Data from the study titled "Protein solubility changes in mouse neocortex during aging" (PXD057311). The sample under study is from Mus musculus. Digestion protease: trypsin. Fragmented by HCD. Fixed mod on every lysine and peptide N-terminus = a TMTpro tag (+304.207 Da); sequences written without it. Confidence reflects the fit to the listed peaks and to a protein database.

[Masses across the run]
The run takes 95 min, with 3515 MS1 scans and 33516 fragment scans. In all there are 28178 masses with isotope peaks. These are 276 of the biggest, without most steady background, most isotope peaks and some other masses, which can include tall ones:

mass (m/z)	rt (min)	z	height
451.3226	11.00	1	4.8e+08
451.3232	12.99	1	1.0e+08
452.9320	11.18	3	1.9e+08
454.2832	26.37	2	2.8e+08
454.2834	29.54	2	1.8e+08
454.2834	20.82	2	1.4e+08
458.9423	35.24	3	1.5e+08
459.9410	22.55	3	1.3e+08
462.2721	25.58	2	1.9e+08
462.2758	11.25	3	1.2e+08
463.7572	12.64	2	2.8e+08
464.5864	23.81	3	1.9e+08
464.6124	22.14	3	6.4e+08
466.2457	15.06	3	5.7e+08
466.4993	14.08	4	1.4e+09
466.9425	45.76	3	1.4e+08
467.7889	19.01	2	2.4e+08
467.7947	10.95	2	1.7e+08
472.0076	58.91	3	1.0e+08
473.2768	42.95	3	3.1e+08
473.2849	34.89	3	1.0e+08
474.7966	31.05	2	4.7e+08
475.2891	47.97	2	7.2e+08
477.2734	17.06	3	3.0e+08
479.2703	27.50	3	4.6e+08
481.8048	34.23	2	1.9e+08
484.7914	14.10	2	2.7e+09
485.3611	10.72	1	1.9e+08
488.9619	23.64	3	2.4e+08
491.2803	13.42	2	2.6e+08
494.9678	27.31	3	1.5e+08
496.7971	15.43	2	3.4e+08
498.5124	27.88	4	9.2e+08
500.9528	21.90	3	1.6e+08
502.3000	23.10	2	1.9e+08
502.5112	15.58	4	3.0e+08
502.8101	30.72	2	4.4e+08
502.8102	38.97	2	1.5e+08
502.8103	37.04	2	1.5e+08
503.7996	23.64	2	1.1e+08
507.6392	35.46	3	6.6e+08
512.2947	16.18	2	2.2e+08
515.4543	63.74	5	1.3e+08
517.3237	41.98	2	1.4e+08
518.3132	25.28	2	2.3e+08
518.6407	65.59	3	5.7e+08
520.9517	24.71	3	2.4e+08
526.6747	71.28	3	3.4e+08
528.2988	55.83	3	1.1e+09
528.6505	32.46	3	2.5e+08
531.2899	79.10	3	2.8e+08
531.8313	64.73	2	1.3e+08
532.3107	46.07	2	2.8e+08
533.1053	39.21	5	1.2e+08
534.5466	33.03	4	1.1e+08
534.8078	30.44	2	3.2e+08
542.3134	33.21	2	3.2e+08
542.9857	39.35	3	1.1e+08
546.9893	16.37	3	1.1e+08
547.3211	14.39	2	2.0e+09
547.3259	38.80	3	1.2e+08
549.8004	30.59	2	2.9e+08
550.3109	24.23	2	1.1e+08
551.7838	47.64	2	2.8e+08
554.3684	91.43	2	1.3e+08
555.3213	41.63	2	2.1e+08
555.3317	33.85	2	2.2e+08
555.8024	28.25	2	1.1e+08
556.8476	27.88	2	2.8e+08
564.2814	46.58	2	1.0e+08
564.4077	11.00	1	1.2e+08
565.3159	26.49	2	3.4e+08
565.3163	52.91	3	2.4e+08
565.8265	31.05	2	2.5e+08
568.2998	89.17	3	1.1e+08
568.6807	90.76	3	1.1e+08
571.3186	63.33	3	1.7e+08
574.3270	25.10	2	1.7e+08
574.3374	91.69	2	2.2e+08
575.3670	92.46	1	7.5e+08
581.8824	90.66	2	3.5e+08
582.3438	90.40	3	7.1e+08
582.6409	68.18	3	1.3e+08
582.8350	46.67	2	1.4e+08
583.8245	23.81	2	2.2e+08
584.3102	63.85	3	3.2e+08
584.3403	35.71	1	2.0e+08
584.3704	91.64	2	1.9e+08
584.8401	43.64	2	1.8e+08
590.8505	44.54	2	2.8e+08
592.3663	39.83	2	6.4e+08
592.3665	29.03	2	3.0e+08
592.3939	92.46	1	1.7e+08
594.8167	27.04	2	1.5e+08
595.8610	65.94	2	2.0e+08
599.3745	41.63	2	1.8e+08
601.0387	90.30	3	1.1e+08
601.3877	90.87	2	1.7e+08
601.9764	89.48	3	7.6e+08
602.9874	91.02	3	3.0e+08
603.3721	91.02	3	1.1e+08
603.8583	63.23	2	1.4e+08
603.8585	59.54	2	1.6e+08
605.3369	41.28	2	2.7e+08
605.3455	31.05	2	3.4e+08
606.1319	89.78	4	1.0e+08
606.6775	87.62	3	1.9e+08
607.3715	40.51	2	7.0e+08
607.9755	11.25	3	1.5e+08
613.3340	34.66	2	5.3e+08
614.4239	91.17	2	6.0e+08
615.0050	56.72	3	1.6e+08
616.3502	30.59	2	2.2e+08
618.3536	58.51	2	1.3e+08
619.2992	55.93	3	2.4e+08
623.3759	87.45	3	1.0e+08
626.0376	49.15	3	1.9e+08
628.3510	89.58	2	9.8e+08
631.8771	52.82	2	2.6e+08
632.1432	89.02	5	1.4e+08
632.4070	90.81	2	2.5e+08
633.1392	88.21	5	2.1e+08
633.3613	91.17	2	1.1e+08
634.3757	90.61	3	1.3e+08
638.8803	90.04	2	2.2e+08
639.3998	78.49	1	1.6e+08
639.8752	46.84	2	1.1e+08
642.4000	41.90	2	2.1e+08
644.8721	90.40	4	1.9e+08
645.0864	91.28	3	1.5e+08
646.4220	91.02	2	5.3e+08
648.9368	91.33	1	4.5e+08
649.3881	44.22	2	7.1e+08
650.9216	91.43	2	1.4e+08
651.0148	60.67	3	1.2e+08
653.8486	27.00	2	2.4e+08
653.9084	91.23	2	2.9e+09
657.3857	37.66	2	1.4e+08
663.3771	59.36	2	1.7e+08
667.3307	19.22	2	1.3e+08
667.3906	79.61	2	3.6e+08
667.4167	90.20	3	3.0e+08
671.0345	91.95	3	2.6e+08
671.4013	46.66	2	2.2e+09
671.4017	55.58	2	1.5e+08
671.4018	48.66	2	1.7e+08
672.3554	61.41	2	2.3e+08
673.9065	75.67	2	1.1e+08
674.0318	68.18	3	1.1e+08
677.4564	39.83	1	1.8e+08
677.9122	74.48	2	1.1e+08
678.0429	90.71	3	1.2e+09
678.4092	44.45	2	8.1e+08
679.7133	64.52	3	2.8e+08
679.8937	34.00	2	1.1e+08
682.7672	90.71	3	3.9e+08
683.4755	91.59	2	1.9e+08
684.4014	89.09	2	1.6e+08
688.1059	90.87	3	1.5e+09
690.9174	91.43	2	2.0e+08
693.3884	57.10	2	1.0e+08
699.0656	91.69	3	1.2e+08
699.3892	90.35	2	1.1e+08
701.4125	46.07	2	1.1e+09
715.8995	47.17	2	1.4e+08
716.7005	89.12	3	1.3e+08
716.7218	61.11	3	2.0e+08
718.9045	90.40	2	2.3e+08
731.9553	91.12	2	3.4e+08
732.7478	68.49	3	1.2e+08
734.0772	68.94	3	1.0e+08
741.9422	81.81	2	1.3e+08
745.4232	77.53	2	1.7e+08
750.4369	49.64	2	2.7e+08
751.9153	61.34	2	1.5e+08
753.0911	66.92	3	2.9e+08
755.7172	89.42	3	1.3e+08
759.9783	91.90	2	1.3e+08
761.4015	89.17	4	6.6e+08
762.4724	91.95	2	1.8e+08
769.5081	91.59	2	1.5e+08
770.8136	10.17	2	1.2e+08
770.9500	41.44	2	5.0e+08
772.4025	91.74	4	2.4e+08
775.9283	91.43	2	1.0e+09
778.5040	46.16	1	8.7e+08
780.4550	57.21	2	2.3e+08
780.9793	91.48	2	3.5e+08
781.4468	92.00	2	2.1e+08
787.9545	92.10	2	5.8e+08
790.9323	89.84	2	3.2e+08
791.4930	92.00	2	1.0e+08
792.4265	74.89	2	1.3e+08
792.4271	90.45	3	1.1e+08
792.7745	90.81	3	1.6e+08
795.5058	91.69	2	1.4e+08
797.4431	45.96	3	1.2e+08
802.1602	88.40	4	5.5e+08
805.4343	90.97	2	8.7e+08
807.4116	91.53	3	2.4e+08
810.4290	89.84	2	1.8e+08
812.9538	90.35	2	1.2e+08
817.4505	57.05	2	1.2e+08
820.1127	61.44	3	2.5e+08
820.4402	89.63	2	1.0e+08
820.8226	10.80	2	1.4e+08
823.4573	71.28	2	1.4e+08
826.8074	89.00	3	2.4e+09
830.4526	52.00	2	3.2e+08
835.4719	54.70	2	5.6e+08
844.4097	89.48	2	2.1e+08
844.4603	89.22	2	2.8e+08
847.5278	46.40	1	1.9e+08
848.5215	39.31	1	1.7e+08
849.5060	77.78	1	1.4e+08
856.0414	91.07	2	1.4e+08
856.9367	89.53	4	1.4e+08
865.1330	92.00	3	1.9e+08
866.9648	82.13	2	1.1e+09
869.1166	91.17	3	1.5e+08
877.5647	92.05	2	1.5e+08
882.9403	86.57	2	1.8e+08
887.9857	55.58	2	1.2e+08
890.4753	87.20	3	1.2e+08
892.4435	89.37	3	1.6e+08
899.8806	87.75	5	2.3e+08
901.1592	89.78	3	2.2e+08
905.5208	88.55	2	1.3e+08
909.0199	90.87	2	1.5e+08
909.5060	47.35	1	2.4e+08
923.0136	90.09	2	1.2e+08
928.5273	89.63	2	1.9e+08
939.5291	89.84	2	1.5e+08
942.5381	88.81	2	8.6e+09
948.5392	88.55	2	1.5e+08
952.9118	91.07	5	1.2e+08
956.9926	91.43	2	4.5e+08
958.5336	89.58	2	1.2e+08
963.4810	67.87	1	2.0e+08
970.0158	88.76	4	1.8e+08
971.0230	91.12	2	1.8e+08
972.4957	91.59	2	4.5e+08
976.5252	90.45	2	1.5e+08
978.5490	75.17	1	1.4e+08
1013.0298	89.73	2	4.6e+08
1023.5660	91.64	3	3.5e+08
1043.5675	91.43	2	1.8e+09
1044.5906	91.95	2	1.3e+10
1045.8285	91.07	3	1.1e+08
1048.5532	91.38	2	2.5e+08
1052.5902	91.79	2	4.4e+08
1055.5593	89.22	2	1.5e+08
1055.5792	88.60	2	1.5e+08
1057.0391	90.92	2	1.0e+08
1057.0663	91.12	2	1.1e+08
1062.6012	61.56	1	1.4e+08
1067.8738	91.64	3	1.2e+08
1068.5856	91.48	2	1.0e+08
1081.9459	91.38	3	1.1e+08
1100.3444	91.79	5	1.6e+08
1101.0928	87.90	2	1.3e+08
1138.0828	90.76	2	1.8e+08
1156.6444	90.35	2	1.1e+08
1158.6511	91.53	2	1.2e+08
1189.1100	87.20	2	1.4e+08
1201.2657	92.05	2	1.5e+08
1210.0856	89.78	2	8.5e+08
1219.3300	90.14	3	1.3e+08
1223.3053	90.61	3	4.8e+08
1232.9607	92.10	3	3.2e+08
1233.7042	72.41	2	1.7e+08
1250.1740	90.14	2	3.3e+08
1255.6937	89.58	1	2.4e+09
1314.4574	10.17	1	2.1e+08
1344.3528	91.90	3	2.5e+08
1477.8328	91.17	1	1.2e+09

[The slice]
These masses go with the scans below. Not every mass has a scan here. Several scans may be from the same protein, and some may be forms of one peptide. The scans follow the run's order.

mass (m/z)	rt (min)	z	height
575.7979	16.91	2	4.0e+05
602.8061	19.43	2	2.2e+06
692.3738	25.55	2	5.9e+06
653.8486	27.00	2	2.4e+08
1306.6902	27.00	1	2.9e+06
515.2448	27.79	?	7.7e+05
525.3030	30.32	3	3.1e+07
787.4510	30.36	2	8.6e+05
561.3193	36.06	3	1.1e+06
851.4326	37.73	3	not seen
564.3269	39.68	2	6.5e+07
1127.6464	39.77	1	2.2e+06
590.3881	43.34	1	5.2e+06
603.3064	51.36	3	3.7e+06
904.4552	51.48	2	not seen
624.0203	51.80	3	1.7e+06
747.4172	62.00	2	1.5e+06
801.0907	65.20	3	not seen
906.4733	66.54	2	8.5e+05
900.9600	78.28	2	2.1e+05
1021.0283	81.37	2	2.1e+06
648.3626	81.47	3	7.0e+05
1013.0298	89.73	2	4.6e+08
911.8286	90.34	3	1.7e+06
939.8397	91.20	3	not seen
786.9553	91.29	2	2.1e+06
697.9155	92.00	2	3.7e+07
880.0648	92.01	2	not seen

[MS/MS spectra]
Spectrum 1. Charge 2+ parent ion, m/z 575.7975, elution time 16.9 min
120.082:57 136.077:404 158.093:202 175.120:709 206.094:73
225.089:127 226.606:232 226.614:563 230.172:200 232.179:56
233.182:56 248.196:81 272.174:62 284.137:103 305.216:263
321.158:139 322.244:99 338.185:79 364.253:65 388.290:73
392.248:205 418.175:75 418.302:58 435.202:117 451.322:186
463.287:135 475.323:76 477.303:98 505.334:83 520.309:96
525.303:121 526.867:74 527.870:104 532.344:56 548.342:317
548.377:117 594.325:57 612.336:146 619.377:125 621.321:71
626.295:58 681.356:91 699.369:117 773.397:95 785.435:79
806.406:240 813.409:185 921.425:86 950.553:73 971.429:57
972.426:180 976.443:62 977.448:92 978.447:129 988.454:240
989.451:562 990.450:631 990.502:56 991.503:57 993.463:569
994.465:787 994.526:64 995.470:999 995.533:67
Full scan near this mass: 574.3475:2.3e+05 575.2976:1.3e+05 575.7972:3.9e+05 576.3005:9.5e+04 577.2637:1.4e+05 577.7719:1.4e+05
Fragment annotation: y_1 175.120 | imm. Y 136.077 | intact tag 305.216 | y_1-17 158.093 | b_5 813.409 | b_3 612.336 | y_2-17 321.158 | b_2 525.303 | y_3-17 435.202 | b_4 699.369 | b_4-18 681.356 | y_2 338.185 | y_5 626.295 | b_3-18 594.325
Rank 1: GYSSNYR
ID confidence: confident, 99%

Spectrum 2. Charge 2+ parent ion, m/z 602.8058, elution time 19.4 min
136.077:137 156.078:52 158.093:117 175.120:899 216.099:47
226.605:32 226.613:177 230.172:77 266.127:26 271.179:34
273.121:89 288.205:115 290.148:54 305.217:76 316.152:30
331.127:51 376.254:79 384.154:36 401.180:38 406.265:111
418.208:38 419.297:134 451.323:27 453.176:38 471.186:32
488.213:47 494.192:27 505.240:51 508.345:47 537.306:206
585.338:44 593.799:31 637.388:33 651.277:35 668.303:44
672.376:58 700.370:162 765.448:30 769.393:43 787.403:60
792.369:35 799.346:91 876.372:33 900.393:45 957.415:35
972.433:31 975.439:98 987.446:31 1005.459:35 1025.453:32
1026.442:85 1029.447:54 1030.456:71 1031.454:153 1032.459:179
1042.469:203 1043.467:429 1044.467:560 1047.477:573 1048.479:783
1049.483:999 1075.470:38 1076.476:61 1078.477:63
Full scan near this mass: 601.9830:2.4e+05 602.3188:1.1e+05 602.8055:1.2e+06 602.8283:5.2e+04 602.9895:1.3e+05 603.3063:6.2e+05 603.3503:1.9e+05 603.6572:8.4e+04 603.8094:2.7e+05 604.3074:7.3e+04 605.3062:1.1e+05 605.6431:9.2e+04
Fragment annotation: y_1 175.120 | b_2 537.306 | b_3 700.370 | imm. Y 136.077 | y_1-17 158.093 | b_1 406.265 | y_6 799.346 | y_2-17 273.121 | intact tag 305.217 | b_4 787.403 | a_3 672.376 | y_2 290.148 | y_4 505.240 | internal SQD 331.127 | y_4-17 488.213 | y_5 668.303 | b_4-18 769.393 | y_3 418.208 | y_3-17 401.180 | y_5-17 651.277 | p-18^2+ 593.799 | internal YSQD 494.192
Rank 1: TMYSQDR
ID confidence: confident, 99%

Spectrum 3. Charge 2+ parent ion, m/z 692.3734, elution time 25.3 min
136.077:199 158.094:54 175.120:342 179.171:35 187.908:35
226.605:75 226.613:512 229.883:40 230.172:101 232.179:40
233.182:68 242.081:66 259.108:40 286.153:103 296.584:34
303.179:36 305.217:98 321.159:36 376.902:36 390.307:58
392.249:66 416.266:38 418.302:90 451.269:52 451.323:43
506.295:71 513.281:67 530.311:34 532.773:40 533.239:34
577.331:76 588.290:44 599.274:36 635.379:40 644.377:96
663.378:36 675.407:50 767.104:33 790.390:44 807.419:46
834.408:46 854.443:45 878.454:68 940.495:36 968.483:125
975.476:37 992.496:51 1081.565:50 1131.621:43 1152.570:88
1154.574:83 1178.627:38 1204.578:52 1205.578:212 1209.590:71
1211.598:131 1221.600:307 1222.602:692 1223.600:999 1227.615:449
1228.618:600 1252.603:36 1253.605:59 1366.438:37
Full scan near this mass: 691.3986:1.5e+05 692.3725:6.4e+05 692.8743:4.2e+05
Fragment annotation: y_1 175.120 | imm. Y 136.077 | b_6 968.483 | y_2-17 286.153 | intact tag 305.217 | b_3 577.331 | b_2 506.295 | y_7 878.454 | y_4-17 513.281 | b_1 392.249 | y_1-17 158.094 | y_8 992.496 | b_7 1081.565 | y_6 807.419 | b_5 854.443 | y_6-17 790.390 | y_3 416.266 | y_8-17 975.476 | y_2 303.179 | y_4 530.311
Rank 1: SNANYNLQR
ID confidence: confident, 99%

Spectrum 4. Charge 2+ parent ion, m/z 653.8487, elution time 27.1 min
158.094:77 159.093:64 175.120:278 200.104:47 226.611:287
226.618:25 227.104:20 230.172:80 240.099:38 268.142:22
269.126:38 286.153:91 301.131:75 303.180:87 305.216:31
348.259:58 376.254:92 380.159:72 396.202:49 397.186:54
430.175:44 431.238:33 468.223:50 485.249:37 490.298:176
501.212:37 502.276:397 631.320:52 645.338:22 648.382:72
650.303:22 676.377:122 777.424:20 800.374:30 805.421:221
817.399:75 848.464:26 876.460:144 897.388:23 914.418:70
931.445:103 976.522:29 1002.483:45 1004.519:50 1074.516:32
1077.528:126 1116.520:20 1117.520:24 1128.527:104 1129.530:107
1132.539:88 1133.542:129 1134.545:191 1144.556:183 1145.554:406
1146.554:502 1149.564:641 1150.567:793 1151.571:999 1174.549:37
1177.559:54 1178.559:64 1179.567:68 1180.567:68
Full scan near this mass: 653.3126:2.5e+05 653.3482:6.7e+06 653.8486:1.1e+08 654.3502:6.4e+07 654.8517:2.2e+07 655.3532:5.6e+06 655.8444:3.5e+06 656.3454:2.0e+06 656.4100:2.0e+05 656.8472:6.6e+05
Fragment annotation: y_4 502.276 | y_1 175.120 | b_4 805.421 | b_2 490.298 | b_5 876.460 | b_3 676.377 | y_7 931.445 | b_1 376.254 | y_2-17 286.153 | y_2 303.180 | y_1-17 158.094 | y_6 817.399 | a_3 648.382 | y_7-17 914.418 | imm. W 159.093 | a_1 348.259 | y_5 631.320 | b_6 1004.519 | internal NWE 430.175 | internal NWEA 501.212 | y_4-17 485.249 | y_3 431.238 | intact tag 305.216 | y_6-17 800.374 | a_6 976.522 | a_5 848.464 | p-17^2+ 645.338 | a_4 777.424
Rank 1: ANWEAQQR
ID confidence: confident, 99%

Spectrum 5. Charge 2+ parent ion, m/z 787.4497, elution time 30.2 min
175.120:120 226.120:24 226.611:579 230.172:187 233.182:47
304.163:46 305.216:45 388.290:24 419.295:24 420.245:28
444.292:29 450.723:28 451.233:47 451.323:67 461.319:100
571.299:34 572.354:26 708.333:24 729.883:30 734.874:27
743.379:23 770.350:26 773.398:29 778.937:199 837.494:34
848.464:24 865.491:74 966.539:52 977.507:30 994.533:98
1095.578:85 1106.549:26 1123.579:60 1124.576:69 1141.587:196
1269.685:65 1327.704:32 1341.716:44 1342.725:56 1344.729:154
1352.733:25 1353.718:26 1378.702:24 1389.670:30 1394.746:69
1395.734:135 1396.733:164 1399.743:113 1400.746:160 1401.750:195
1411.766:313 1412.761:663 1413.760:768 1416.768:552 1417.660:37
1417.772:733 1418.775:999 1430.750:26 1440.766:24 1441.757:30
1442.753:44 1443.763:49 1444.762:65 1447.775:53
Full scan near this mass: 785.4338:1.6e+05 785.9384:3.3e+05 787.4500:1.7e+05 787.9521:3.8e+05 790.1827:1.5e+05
Fragment annotation: p-17^2+ 778.937 | b_1 461.319 | b_5 994.533 | y_6-18 1095.578 | b_4 865.491 | b_6 iso1 1124.576 | y_1 451.323 | b_6 1123.579 | a_5 966.539 | intact tag 305.216 | a_4 837.494 | b_5-17 977.507 | b_6-17 1106.549 | b_2-17 572.354 | b_4-17 848.464
Rank 1: RQFEEEK
ID confidence: fairly confident, 90%

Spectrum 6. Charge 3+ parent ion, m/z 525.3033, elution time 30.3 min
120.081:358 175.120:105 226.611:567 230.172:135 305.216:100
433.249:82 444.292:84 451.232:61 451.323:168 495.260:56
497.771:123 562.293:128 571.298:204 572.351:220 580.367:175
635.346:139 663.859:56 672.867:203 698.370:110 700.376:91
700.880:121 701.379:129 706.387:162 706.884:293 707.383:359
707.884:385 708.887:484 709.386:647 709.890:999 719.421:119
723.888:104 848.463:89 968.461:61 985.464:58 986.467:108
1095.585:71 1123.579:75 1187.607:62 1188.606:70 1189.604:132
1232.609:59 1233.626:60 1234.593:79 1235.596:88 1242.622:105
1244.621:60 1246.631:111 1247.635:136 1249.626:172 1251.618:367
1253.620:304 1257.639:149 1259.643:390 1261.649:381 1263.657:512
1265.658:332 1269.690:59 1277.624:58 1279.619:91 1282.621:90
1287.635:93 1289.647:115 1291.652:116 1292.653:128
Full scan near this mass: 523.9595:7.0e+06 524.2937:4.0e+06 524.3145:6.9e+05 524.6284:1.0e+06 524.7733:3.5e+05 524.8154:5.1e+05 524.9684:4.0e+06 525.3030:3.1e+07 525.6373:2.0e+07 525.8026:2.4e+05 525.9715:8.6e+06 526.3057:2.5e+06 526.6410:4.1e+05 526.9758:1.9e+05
Fragment annotation: imm. F 120.081 | b_2-17 572.351 | y_2 580.367 | y_1 451.323 | b_6^2+ 562.293 | b_5^2+ 497.771 | b_3-17 719.421 | intact tag 305.216 | b_4-17 848.463 | b_4^2+ 433.249 | b_6 1123.579 | a_6 1095.585
Rank 1: RQFEEEK
ID confidence: fairly confident, 90%

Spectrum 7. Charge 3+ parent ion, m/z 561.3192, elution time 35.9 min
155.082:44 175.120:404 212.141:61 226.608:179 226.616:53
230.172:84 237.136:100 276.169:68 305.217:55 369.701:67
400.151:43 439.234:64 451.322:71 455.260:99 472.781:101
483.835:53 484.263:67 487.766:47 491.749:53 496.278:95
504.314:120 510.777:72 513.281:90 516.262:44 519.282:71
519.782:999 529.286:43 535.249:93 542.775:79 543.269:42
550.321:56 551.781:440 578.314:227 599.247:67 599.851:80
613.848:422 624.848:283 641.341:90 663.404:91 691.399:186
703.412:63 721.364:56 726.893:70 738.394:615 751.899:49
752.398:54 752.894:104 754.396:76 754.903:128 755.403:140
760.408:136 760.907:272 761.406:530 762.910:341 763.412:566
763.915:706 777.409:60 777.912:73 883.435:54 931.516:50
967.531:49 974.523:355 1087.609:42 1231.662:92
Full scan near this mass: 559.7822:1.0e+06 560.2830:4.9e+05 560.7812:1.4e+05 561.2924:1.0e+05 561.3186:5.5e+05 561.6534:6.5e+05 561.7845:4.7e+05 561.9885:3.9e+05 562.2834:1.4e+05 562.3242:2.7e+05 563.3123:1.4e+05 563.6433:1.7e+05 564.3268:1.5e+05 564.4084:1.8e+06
Fragment annotation: y_8 738.394 | b_10^2+ 613.848 | y_1 175.120 | y_10-17 974.523 | y_13^2+ 624.848 | b_3 578.314 | b_4 691.399 | b_6^2+ 472.781 | y_10^2+ 496.278 | y_13-17 1231.662 | a_4 663.404 | y_5 513.281 | y_7 641.341 | y_8^2+ 369.701 | y_4-17 439.234 | y_8-17 721.364 | a_3 550.321 | intact tag 305.217 | y_10-17^2+ 487.766 | y_11-17 1087.609
Rank 1: EGSLPRPGAGPPSR
ID confidence: confident, 99%

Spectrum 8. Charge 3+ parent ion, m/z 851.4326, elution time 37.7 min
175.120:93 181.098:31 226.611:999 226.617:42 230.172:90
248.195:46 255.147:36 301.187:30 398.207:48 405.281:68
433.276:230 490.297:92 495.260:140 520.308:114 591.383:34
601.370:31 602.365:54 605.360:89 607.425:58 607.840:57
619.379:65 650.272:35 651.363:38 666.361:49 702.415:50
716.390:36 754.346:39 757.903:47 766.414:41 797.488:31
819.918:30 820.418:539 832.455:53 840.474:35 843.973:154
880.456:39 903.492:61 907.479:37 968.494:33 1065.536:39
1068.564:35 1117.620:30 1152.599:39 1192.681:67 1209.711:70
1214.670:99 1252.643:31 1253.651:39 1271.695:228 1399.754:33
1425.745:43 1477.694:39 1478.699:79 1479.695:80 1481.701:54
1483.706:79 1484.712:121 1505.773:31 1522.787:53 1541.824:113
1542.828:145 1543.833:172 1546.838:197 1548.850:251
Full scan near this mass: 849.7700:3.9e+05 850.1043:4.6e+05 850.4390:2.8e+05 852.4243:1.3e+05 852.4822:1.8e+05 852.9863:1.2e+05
Fragment annotation: b_1 433.276 | b_11 1484.712 | b_2 520.308 | y_1 175.120 | a_1 405.281 | b_3 619.379 | b_6-64 903.492 | y_5 602.365 | b_4-64 702.415 | b_4 766.414 | b_5 880.456 | y_11-64 iso1 1253.651 | y_7 840.474 | y_9 1068.564 | a_3 591.383 | b_3-18 601.370 | y_11-64 1252.643
Rank 1: QSVM[Oxidation]NSPTATM[Oxidation]NNTHSNILR
ID confidence: fairly confident, 90%

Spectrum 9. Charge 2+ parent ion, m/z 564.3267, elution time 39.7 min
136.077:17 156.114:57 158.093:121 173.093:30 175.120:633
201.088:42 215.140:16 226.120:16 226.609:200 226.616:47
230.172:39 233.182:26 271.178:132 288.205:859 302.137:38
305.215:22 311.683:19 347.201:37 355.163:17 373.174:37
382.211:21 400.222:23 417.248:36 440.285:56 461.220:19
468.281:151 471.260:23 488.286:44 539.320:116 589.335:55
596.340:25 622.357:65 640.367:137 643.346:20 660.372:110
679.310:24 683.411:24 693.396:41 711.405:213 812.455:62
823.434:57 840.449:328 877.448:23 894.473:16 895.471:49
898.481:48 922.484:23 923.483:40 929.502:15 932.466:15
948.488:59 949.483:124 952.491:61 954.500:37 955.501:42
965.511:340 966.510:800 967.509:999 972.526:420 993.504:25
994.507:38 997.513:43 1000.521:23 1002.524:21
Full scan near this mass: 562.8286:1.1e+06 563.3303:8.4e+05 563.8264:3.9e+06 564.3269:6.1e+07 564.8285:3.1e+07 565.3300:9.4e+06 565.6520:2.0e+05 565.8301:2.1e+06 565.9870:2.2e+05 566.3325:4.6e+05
Fragment annotation: y_2 288.205 | y_1 175.120 | b_5 840.449 | b_4 711.405 | b_1 468.281 | b_3 640.367 | y_2-17 271.178 | y_1-17 158.093 | b_2 539.320 | y_6 660.372 | b_3-18 622.357 | a_5 812.455 | a_1 440.285 | y_5 589.335 | y_4 488.286 | internal AE 201.088 | b_4-18 693.396 | internal TAE 302.137 | internal ATAE 373.174 | y_3 417.248 | internal AT 173.093 | a_4 683.411 | y_4-17 471.260 | y_3-17 400.222 | intact tag 305.215 | y_6-17 643.346 | imm. Y 136.077
Rank 1: YATAEIR
ID confidence: confident, 99%

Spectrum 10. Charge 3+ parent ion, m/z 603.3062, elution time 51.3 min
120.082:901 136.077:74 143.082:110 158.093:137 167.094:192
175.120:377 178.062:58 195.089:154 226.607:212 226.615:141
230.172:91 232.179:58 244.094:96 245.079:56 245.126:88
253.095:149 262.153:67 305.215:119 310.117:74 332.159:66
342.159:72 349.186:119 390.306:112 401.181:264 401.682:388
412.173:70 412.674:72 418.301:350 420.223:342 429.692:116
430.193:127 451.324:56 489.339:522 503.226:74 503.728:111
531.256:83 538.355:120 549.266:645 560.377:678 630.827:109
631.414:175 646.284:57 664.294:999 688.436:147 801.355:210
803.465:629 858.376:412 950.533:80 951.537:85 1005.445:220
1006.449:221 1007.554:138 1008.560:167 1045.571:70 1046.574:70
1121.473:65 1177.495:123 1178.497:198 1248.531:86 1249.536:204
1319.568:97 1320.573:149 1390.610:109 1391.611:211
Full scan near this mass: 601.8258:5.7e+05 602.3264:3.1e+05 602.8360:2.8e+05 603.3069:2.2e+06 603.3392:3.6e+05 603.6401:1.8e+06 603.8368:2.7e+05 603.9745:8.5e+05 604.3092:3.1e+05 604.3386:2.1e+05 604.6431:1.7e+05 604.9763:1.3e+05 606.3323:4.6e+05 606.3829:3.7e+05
Fragment annotation: y_6 664.294 | imm. F 120.082 | b_3 560.377 | y_5 549.266 | b_6 803.465 | b_2 489.339 | y_8 858.376 | y_1 175.120 | b_1 418.301 | y_4 420.223 | y_7^2+ 401.181 | y_9 iso1 1006.449 | y_9 1005.445 | y_7 801.355 | internal GH-28 167.094 | b_4 631.414 | b_8 iso1 1008.560 | internal GH 195.089 | y_13 iso1 1320.573 | internal HD 253.095 | b_5 688.436 | b_8 1007.554 | y_1-17 158.093 | y_8^2+ iso1 430.193 | y_11 1177.495 | intact tag 305.215 | y_3 349.186 | y_8^2+ 429.692 | a_1 390.306 | internal AA 143.082 | y_14 1390.610 | y_13 1319.568 | internal AGD 244.094 | y_2-17 245.126 | y_12 1248.531 | b_7 iso1 951.537 | y_5-18 531.256 | b_7 950.533 | internal GHD 310.117 | y_9^2+ 503.226 | internal FGH 342.159 | y_2 262.153 | y_3-17 332.159 | y_6-18 646.284 | internal DE 245.079
Rank 1: LAAAGDFGHDEASSR
ID confidence: confident, 99%

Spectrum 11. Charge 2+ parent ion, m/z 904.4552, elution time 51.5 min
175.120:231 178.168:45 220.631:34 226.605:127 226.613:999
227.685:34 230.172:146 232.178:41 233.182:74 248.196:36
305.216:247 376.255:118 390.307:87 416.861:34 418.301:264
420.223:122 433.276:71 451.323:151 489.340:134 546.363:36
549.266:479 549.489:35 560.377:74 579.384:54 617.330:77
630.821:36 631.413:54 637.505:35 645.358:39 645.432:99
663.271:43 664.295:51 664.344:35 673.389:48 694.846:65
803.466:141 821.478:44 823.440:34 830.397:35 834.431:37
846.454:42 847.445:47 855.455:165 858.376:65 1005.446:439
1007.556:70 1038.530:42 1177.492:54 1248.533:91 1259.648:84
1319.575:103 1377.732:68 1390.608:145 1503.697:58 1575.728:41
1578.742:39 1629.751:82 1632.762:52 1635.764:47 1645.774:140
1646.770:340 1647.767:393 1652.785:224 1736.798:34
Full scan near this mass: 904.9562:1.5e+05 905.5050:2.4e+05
The same neutral mass as scan 10, in a different charge state and at about the same time. Shared peaks include scan 10's y_5, y_6, y_8, y_9, y_11, y_12, y_13 and y_14.
Fragment annotation: y_5 549.266 | y_9 1005.446 | b_1 418.301 | intact tag 305.216 | y_1 175.120 | y_14 1390.608 | b_6 803.466 | b_2 489.340 | y_4 420.223 | y_13 1319.575 | y_12 1248.533 | a_1 390.307 | b_10 1259.648 | b_3 560.377 | b_8 1007.556 | b_11^2+ 694.846 | y_8 858.376 | y_11 1177.492 | b_4 631.413 | y_6 664.295
Rank 1: LAAAGDFGHDEASSR
ID confidence: confident, 99%

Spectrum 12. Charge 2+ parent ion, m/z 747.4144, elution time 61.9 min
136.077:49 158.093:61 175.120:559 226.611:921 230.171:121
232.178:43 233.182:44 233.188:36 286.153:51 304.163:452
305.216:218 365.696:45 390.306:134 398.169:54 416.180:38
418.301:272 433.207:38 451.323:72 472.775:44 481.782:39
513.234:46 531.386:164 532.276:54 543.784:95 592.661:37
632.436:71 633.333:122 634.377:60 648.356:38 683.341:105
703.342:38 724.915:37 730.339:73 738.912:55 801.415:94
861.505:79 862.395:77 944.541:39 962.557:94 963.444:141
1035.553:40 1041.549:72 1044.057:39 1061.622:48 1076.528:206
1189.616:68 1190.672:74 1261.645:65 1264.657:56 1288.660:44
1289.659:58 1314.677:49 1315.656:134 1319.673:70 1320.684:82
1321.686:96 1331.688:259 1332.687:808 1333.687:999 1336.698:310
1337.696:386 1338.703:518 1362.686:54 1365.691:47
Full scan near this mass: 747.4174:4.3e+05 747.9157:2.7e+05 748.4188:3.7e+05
Fragment annotation: y_1 175.120 | y_2 304.163 | b_1 418.301 | intact tag 305.216 | y_9 1076.528 | b_2 531.386 | y_8 963.444 | a_1 390.306 | b_6 962.557 | b_5 861.505 | y_7 862.395 | b_8 1190.672 | y_6-17 730.339 | b_3 632.436 | y_1-17 158.093 | y_4 532.276 | y_2-18 286.153 | b_7 1061.622 | b_6-18 944.541 | y_3 433.207 | y_3-17 416.180
Rank 1: LITDNTVEER
ID confidence: confident, 99%

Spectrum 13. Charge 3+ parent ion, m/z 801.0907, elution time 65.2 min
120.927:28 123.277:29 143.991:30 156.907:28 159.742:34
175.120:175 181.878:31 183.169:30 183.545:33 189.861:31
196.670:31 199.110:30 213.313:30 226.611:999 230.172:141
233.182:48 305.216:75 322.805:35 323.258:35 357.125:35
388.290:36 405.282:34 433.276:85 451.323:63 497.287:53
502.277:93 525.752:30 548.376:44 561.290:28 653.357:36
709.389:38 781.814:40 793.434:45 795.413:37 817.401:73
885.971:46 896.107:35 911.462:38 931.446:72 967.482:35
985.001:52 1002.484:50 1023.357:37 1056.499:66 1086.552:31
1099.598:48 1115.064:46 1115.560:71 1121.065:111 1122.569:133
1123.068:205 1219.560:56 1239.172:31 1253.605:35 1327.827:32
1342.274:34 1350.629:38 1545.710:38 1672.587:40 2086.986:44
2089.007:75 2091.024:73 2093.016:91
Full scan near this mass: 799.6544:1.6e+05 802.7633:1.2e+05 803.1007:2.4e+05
Compared with scan 4, the neutral mass is about 1094.57 Da heavier. The peaks in common include scan 4's y_1, y_4, y_6 and y_7.
Fragment annotation: y_1 175.120 | y_4 502.277 | b_1 433.276 | intact tag 305.216 | y_6 817.401 | y_7 931.446 | y_13^2+ 985.001 | y_8 1002.484 | b_9^2+ 885.971 | y_12^2+ 911.462 | b_3 709.389 | p-17^3+ 795.413 | b_5 967.482 | a_1 405.282
Rank 1: QFEEEKANWEAQQR
ID confidence: confident, 99%

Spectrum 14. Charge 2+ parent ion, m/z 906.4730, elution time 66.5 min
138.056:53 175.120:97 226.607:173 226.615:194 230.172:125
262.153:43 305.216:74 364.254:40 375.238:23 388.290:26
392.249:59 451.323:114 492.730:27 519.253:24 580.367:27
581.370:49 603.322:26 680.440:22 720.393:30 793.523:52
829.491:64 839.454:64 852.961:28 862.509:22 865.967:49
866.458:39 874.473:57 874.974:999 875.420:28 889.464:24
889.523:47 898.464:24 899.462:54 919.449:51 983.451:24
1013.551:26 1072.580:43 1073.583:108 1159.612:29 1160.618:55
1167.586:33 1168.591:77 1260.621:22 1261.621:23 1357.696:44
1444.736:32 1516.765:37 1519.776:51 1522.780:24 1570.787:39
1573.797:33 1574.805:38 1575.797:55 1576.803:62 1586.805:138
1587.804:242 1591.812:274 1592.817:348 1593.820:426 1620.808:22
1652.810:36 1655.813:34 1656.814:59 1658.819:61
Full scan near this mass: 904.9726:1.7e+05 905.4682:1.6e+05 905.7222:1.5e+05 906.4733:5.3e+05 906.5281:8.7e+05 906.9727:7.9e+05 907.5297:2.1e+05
Fragment annotation: y_1 175.120 | intact tag 305.216 | y_7 829.491 | b_1 392.249 | p-64^2+ 874.473 | b_7-64 919.449 | y_9 1072.580 | y_2 262.153 | a_1 364.254 | y_10 1159.612 | b_7 983.451 | b_10-64 iso1 1261.621 | y_3 375.238 | b_13-17 1620.808 | b_10-64 1260.621
Rank 1: SGGM[Oxidation]SNELNNIISR
ID confidence: fairly confident, 90%

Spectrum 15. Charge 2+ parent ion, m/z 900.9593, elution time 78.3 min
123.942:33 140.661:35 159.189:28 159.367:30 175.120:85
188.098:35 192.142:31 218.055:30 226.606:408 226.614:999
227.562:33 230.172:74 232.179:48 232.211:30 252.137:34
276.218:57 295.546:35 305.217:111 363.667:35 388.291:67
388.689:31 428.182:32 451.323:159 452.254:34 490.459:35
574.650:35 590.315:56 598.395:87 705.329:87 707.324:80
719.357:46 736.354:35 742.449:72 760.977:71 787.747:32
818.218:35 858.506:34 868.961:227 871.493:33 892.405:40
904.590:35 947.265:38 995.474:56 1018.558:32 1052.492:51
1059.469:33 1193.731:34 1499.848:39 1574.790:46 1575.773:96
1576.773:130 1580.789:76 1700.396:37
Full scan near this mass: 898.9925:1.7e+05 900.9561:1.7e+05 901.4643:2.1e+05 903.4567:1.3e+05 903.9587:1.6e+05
Fragment annotation: p-64^2+ 868.961 | y_1 451.323 | intact tag 305.217 | y_2 598.395 | y_4 742.449 | b_3-64 590.315 | b_6-64 995.474 | b_7-64 1052.492 | b_4-64 719.357 | b_1 452.254 | y_5 871.493 | b_6 1059.469 | y_6 1018.558
Rank 1: M[Oxidation]SDEFEGSFK
ID confidence: fairly confident, 90%

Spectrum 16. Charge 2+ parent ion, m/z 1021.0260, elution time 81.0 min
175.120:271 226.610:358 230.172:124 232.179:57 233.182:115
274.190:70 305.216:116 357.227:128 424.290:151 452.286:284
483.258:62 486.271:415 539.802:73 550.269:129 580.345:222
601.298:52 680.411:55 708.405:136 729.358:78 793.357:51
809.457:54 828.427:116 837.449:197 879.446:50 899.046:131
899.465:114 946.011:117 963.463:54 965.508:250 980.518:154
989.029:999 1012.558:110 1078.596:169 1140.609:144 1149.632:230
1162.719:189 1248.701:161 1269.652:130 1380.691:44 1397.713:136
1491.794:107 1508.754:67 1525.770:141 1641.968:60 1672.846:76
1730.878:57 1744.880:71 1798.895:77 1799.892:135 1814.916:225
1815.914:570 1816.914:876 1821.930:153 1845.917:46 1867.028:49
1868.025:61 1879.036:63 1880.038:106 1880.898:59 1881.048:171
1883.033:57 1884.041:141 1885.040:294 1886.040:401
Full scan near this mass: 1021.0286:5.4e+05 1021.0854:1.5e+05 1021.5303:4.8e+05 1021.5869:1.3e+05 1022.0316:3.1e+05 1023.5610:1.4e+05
Fragment annotation: p-64^2+ 989.029 | y_4-64 486.271 | b_1 452.286 | y_1 175.120 | b_5 965.508 | b_7 1149.632 | b_2 580.345 | b_4 837.449 | b_6 1078.596 | b_8 1248.701 | a_1 424.290 | y_10-64 1140.609 | y_13-64 1525.770 | y_12-64 1397.713 | b_3 708.405 | y_11-64 1269.652 | y_4 550.269 | y_3-64 357.227 | intact tag 305.216 | y_7-64 828.427 | y_8-64 899.465 | b_10 1491.794 | y_6-64 729.358 | y_2 274.190 | a_3 680.411 | y_8 963.463 | a_4 809.457 | y_5-64 601.298 | y_6 793.357
Rank 1: FQQEQLAVQDEM[Oxidation]VR
ID confidence: confident, 99%

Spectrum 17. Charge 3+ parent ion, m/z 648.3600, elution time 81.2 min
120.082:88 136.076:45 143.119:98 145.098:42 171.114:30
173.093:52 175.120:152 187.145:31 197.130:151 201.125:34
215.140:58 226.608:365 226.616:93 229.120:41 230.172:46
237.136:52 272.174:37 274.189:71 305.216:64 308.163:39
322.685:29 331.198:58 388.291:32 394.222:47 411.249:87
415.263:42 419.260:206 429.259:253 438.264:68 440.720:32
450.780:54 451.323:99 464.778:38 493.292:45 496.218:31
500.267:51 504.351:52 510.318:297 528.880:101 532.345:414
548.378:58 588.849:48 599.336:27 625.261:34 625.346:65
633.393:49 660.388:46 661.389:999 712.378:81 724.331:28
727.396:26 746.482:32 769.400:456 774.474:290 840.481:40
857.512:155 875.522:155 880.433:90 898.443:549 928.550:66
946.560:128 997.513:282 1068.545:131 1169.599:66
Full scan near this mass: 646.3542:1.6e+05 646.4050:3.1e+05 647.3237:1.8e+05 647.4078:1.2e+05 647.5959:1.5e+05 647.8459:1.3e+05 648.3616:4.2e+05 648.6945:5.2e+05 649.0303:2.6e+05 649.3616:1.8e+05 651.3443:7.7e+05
Fragment annotation: b_3 661.389 | y_8 898.443 | y_7 769.400 | b_2 532.345 | y_4 510.318 | b_4 774.474 | y_9 997.513 | b_1 419.260 | b_5 875.522 | b_5-18 857.512 | y_1 175.120 | internal LT-18 197.130 | y_10 1068.545 | b_6 946.560 | internal AV-28 143.119 | y_8-18 880.433 | y_3 411.249 | y_6 712.378 | y_2 274.189 | b_6-18 928.550 | y_11 1169.599 | y_5 625.346 | intact tag 305.216 | internal LT 215.140 | internal VH 237.136 | internal TA 173.093 | a_2 504.351 | a_3 633.393 | y_3-17 394.222 | y_4-17 493.292 | internal TA-28 145.098 | internal VE 229.120 | internal VE-28 201.125 | a_4 746.482 | y_8-18^2+ 440.720 | internal LT-28 187.145 | internal AV 171.114
Rank 1: NLELTAVEGSDVHVR
ID confidence: confident, 99%

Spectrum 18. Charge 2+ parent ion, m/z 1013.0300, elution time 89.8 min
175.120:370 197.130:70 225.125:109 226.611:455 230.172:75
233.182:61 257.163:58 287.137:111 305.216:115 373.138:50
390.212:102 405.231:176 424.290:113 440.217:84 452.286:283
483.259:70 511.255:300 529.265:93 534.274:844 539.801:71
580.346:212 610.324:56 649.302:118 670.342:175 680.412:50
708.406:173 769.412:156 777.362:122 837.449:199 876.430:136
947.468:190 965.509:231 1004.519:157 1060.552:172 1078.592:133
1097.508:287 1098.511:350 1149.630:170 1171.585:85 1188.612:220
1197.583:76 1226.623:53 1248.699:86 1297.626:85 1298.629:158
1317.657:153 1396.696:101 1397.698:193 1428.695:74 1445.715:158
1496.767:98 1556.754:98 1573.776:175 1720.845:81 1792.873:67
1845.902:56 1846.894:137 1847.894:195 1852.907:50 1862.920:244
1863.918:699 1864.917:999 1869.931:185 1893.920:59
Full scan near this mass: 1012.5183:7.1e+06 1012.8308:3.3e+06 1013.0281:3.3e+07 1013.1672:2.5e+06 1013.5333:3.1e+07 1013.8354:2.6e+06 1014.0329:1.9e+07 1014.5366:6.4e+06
Compared with scan 16, the neutral mass is about 15.99 Da lighter. The peaks in common include that scan's b_2, b_3, b_4, b_5, b_6, b_7, b_8 and y_1. Moved by the same mass: that scan's y_4 to 534.274, y_6 to 777.362, y_8 to 947.468.
Fragment annotation: y_4 534.274 | y_1 175.120 | b_1 452.286 | b_5 965.509 | y_10 1188.612 | b_2 580.346 | b_4 837.449 | y_8 947.468 | y_3 405.231 | y_13 1573.776 | b_3 708.406 | y_9 1060.552 | b_7 1149.630 | y_12 1445.715 | p-17^2+ 1004.519 | y_11 1317.657 | y_7 876.430 | b_6 1078.592 | y_6 777.362 | y_5 649.302 | intact tag 305.216 | a_1 424.290 | y_13-17 1556.754 | b_8 1248.699 | y_10-17 1171.585 | y_12-17 1428.695 | y_2-17 257.163 | a_3 680.412 | internal QDE 373.138
Rank 1: FQQEQLAVQDEMVR
ID confidence: confident, 99%

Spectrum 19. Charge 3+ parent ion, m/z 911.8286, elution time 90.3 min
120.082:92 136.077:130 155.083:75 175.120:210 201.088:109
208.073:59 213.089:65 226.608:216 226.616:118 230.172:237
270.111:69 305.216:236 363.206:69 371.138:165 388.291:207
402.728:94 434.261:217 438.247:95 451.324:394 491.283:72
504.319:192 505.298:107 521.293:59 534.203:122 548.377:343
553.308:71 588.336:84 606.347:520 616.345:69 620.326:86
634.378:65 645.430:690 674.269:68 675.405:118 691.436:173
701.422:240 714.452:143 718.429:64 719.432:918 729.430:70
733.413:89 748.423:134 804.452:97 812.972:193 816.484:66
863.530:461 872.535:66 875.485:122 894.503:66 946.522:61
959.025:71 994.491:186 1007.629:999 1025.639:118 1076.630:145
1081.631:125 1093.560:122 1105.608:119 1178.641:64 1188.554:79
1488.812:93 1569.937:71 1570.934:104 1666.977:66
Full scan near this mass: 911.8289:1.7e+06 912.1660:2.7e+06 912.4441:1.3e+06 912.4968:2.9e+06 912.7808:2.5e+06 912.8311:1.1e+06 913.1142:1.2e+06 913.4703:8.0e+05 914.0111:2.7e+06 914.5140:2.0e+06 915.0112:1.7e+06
Fragment annotation: intact tag 305.216 | y_1 175.120 | y_10 1076.630 | b_6 875.485 | b_5 804.452 | b_4 733.413 | b_3 620.326 | b_2 491.283 | y_7 729.430 | y_6 616.345 | b_7 946.522
Rank 1: GEELAAAGGSVGPGAEPLHLAGLAER
ID confidence: fairly confident, 90%

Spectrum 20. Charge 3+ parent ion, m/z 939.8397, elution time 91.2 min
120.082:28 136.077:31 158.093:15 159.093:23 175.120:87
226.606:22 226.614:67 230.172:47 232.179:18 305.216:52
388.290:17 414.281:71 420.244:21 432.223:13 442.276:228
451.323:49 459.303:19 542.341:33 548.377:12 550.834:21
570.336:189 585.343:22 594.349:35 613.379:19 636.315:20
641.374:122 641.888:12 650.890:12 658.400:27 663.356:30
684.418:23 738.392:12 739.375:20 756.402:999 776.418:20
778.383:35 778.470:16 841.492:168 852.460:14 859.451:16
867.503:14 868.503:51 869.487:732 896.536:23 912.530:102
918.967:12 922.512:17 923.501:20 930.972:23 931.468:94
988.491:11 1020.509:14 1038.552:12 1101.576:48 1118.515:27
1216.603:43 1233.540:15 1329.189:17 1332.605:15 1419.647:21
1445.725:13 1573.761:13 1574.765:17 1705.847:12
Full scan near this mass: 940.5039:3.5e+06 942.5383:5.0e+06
Fragment annotation: intact tag 305.216 | y_1 451.323 | imm. Y 136.077 | b_1 420.244 | b_5 776.418 | y_4 778.470 | b_7 1038.552
Rank 1: DLGADYVLTEEELRMPETK
ID confidence: fairly confident, 90%

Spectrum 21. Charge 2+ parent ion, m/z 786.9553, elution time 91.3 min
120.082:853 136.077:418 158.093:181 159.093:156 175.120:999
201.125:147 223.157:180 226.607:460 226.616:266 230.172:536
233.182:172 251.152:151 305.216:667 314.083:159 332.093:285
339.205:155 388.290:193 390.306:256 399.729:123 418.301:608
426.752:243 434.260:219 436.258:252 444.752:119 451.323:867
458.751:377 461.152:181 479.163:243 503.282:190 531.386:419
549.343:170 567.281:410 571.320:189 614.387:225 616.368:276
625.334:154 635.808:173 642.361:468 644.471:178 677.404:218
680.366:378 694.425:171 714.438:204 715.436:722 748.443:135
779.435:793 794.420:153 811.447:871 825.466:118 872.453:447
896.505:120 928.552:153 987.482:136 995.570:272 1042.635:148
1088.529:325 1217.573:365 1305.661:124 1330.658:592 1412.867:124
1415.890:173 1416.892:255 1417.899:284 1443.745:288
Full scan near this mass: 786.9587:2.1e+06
Fragment annotation: y_1 451.323 | intact tag 305.216 | b_1 436.258 | b_3 677.404 | y_3 694.425 | b_2 549.343 | imm. W 159.093 | b_4 748.443 | y_5 896.505 | y_4 825.466
Rank 1: MLQAMGWK
ID confidence: fairly confident, 90%

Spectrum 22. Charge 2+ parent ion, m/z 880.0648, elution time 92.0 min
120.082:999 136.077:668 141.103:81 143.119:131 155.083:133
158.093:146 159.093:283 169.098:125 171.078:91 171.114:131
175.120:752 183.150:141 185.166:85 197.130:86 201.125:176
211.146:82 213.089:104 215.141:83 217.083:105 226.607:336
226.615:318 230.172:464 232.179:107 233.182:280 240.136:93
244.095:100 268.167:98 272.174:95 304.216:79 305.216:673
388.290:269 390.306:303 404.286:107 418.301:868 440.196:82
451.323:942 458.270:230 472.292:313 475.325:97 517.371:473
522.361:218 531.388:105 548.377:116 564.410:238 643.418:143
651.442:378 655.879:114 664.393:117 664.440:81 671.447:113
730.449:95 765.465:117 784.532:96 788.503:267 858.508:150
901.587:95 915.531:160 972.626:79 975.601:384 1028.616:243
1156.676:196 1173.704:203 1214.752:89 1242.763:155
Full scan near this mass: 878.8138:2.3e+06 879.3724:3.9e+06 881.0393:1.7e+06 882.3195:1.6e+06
Fragment annotation: y_1 451.323 | b_1 418.301 | intact tag 305.216 | b_2 517.371 | y_6 975.601 | a_1 390.306 | imm. W 159.093 | y_2 522.361 | y_9 1242.763 | y_4 765.465 | b_4 671.447 | internal PGL 268.167 | b_5 784.532
Rank 1: IVPGLPLGWAK
ID confidence: confident, 99%

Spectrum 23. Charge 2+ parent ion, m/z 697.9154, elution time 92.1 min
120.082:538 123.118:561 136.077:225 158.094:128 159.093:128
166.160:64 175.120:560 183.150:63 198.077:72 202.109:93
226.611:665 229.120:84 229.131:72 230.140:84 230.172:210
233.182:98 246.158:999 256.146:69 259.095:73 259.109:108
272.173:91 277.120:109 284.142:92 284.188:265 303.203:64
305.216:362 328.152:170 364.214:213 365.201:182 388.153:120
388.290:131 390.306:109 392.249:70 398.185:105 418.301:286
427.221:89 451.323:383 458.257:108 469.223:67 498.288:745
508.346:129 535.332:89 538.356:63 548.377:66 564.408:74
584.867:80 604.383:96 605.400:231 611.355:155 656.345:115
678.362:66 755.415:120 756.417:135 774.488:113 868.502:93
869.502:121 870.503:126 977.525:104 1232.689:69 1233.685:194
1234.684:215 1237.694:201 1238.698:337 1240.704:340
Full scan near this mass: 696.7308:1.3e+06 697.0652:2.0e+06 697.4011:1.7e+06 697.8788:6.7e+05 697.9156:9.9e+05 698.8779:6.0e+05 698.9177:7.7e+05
Fragment annotation: y_2 246.158 | y_1 175.120 | imm. F 120.082 | intact tag 305.216 | b_1 418.301 | y_1-17 158.094 | imm. W 159.093 | b_4 774.488 | a_1 390.306 | y_8 977.525 | b_2 604.383 | y_2-17 229.131 | y_6 678.362
Rank 1: IWLGLFDAR
ID confidence: confident, 99%
Another precursor seems to contribute: MYGVLPWNAFPGK, charge 3, m/z 696.73; its peaks: y_1 451.323 | y_2 508.346 | y_3 605.400 | b_3 656.345 | b_4 755.415 | b_5 868.502

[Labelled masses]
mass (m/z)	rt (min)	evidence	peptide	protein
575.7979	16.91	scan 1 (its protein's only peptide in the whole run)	GYSSNYR	Zc3h13 (rests on one peptide)
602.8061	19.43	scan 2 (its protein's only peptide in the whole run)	TMYSQDR	Mrps22 (rests on one peptide)
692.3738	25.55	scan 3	SNANYNLQR	Sptbn4
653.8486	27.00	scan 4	ANWEAQQR	Septin7
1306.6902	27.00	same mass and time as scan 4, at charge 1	ANWEAQQR	Septin7
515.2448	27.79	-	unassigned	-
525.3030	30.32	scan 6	RQFEEEK	Septin7
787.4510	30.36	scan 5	RQFEEEK	Septin7
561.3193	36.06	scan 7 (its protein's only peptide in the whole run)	EGSLPRPGAGPPSR	Ppp1r13b (rests on one peptide)
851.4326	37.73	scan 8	QSVM[Oxidation]NSPTATM[Oxidation]NNTHSNILR	Grin2b
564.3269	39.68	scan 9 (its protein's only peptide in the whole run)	YATAEIR	Gdap1l1 (rests on one peptide)
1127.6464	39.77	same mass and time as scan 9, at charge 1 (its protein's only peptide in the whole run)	YATAEIR	Gdap1l1 (rests on one peptide)
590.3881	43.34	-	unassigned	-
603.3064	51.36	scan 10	LAAAGDFGHDEASSR	Sptbn4
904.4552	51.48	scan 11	LAAAGDFGHDEASSR	Sptbn4
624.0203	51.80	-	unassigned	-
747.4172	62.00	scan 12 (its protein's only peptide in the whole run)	LITDNTVEER	Smarca1 (rests on one peptide)
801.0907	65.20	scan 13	QFEEEKANWEAQQR	Septin7
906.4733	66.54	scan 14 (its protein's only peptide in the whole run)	SGGM[Oxidation]SNELNNIISR	Acly (rests on one peptide)
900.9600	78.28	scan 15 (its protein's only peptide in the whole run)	M[Oxidation]SDEFEGSFK	Bad (rests on one peptide)
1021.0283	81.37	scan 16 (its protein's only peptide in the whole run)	FQQEQLAVQDEM[Oxidation]VR	Chchd6 (rests on one peptide)
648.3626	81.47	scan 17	NLELTAVEGSDVHVR	Mecr
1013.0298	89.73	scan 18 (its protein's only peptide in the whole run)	FQQEQLAVQDEMVR	Chchd6 (rests on one peptide)
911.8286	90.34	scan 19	GEELAAAGGSVGPGAEPLHLAGLAER	Sptbn4
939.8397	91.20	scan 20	DLGADYVLTEEELRMPETK	Mecr
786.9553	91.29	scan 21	MLQAMGWK	Rbm10
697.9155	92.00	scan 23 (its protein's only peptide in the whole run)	IWLGLFDAR	Agfg2 (rests on one peptide)
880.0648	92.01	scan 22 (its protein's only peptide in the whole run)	IVPGLPLGWAK	Usp8 (rests on one peptide)

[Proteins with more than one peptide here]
- Scans 3, 10, 11 and 19: 3 peptides of Spectrin beta chain (Sptbn4, Q8VIE5). These scans cover residues 236-244, 718-743 and 791-805 of its 2561 residues.
- Scans 4, 5, 6 and 13: 3 peptides of Septin-7 (Septin7, O55131). These scans cover residues 401-415 of its 436 residues.
- Scans 17 and 20: 2 peptides of Enoyl-[acyl-carrier-protein] reductase, mitochondrial (Mecr, Q9DCS3). These scans cover residues 62-76 and 230-248 of its 373 residues.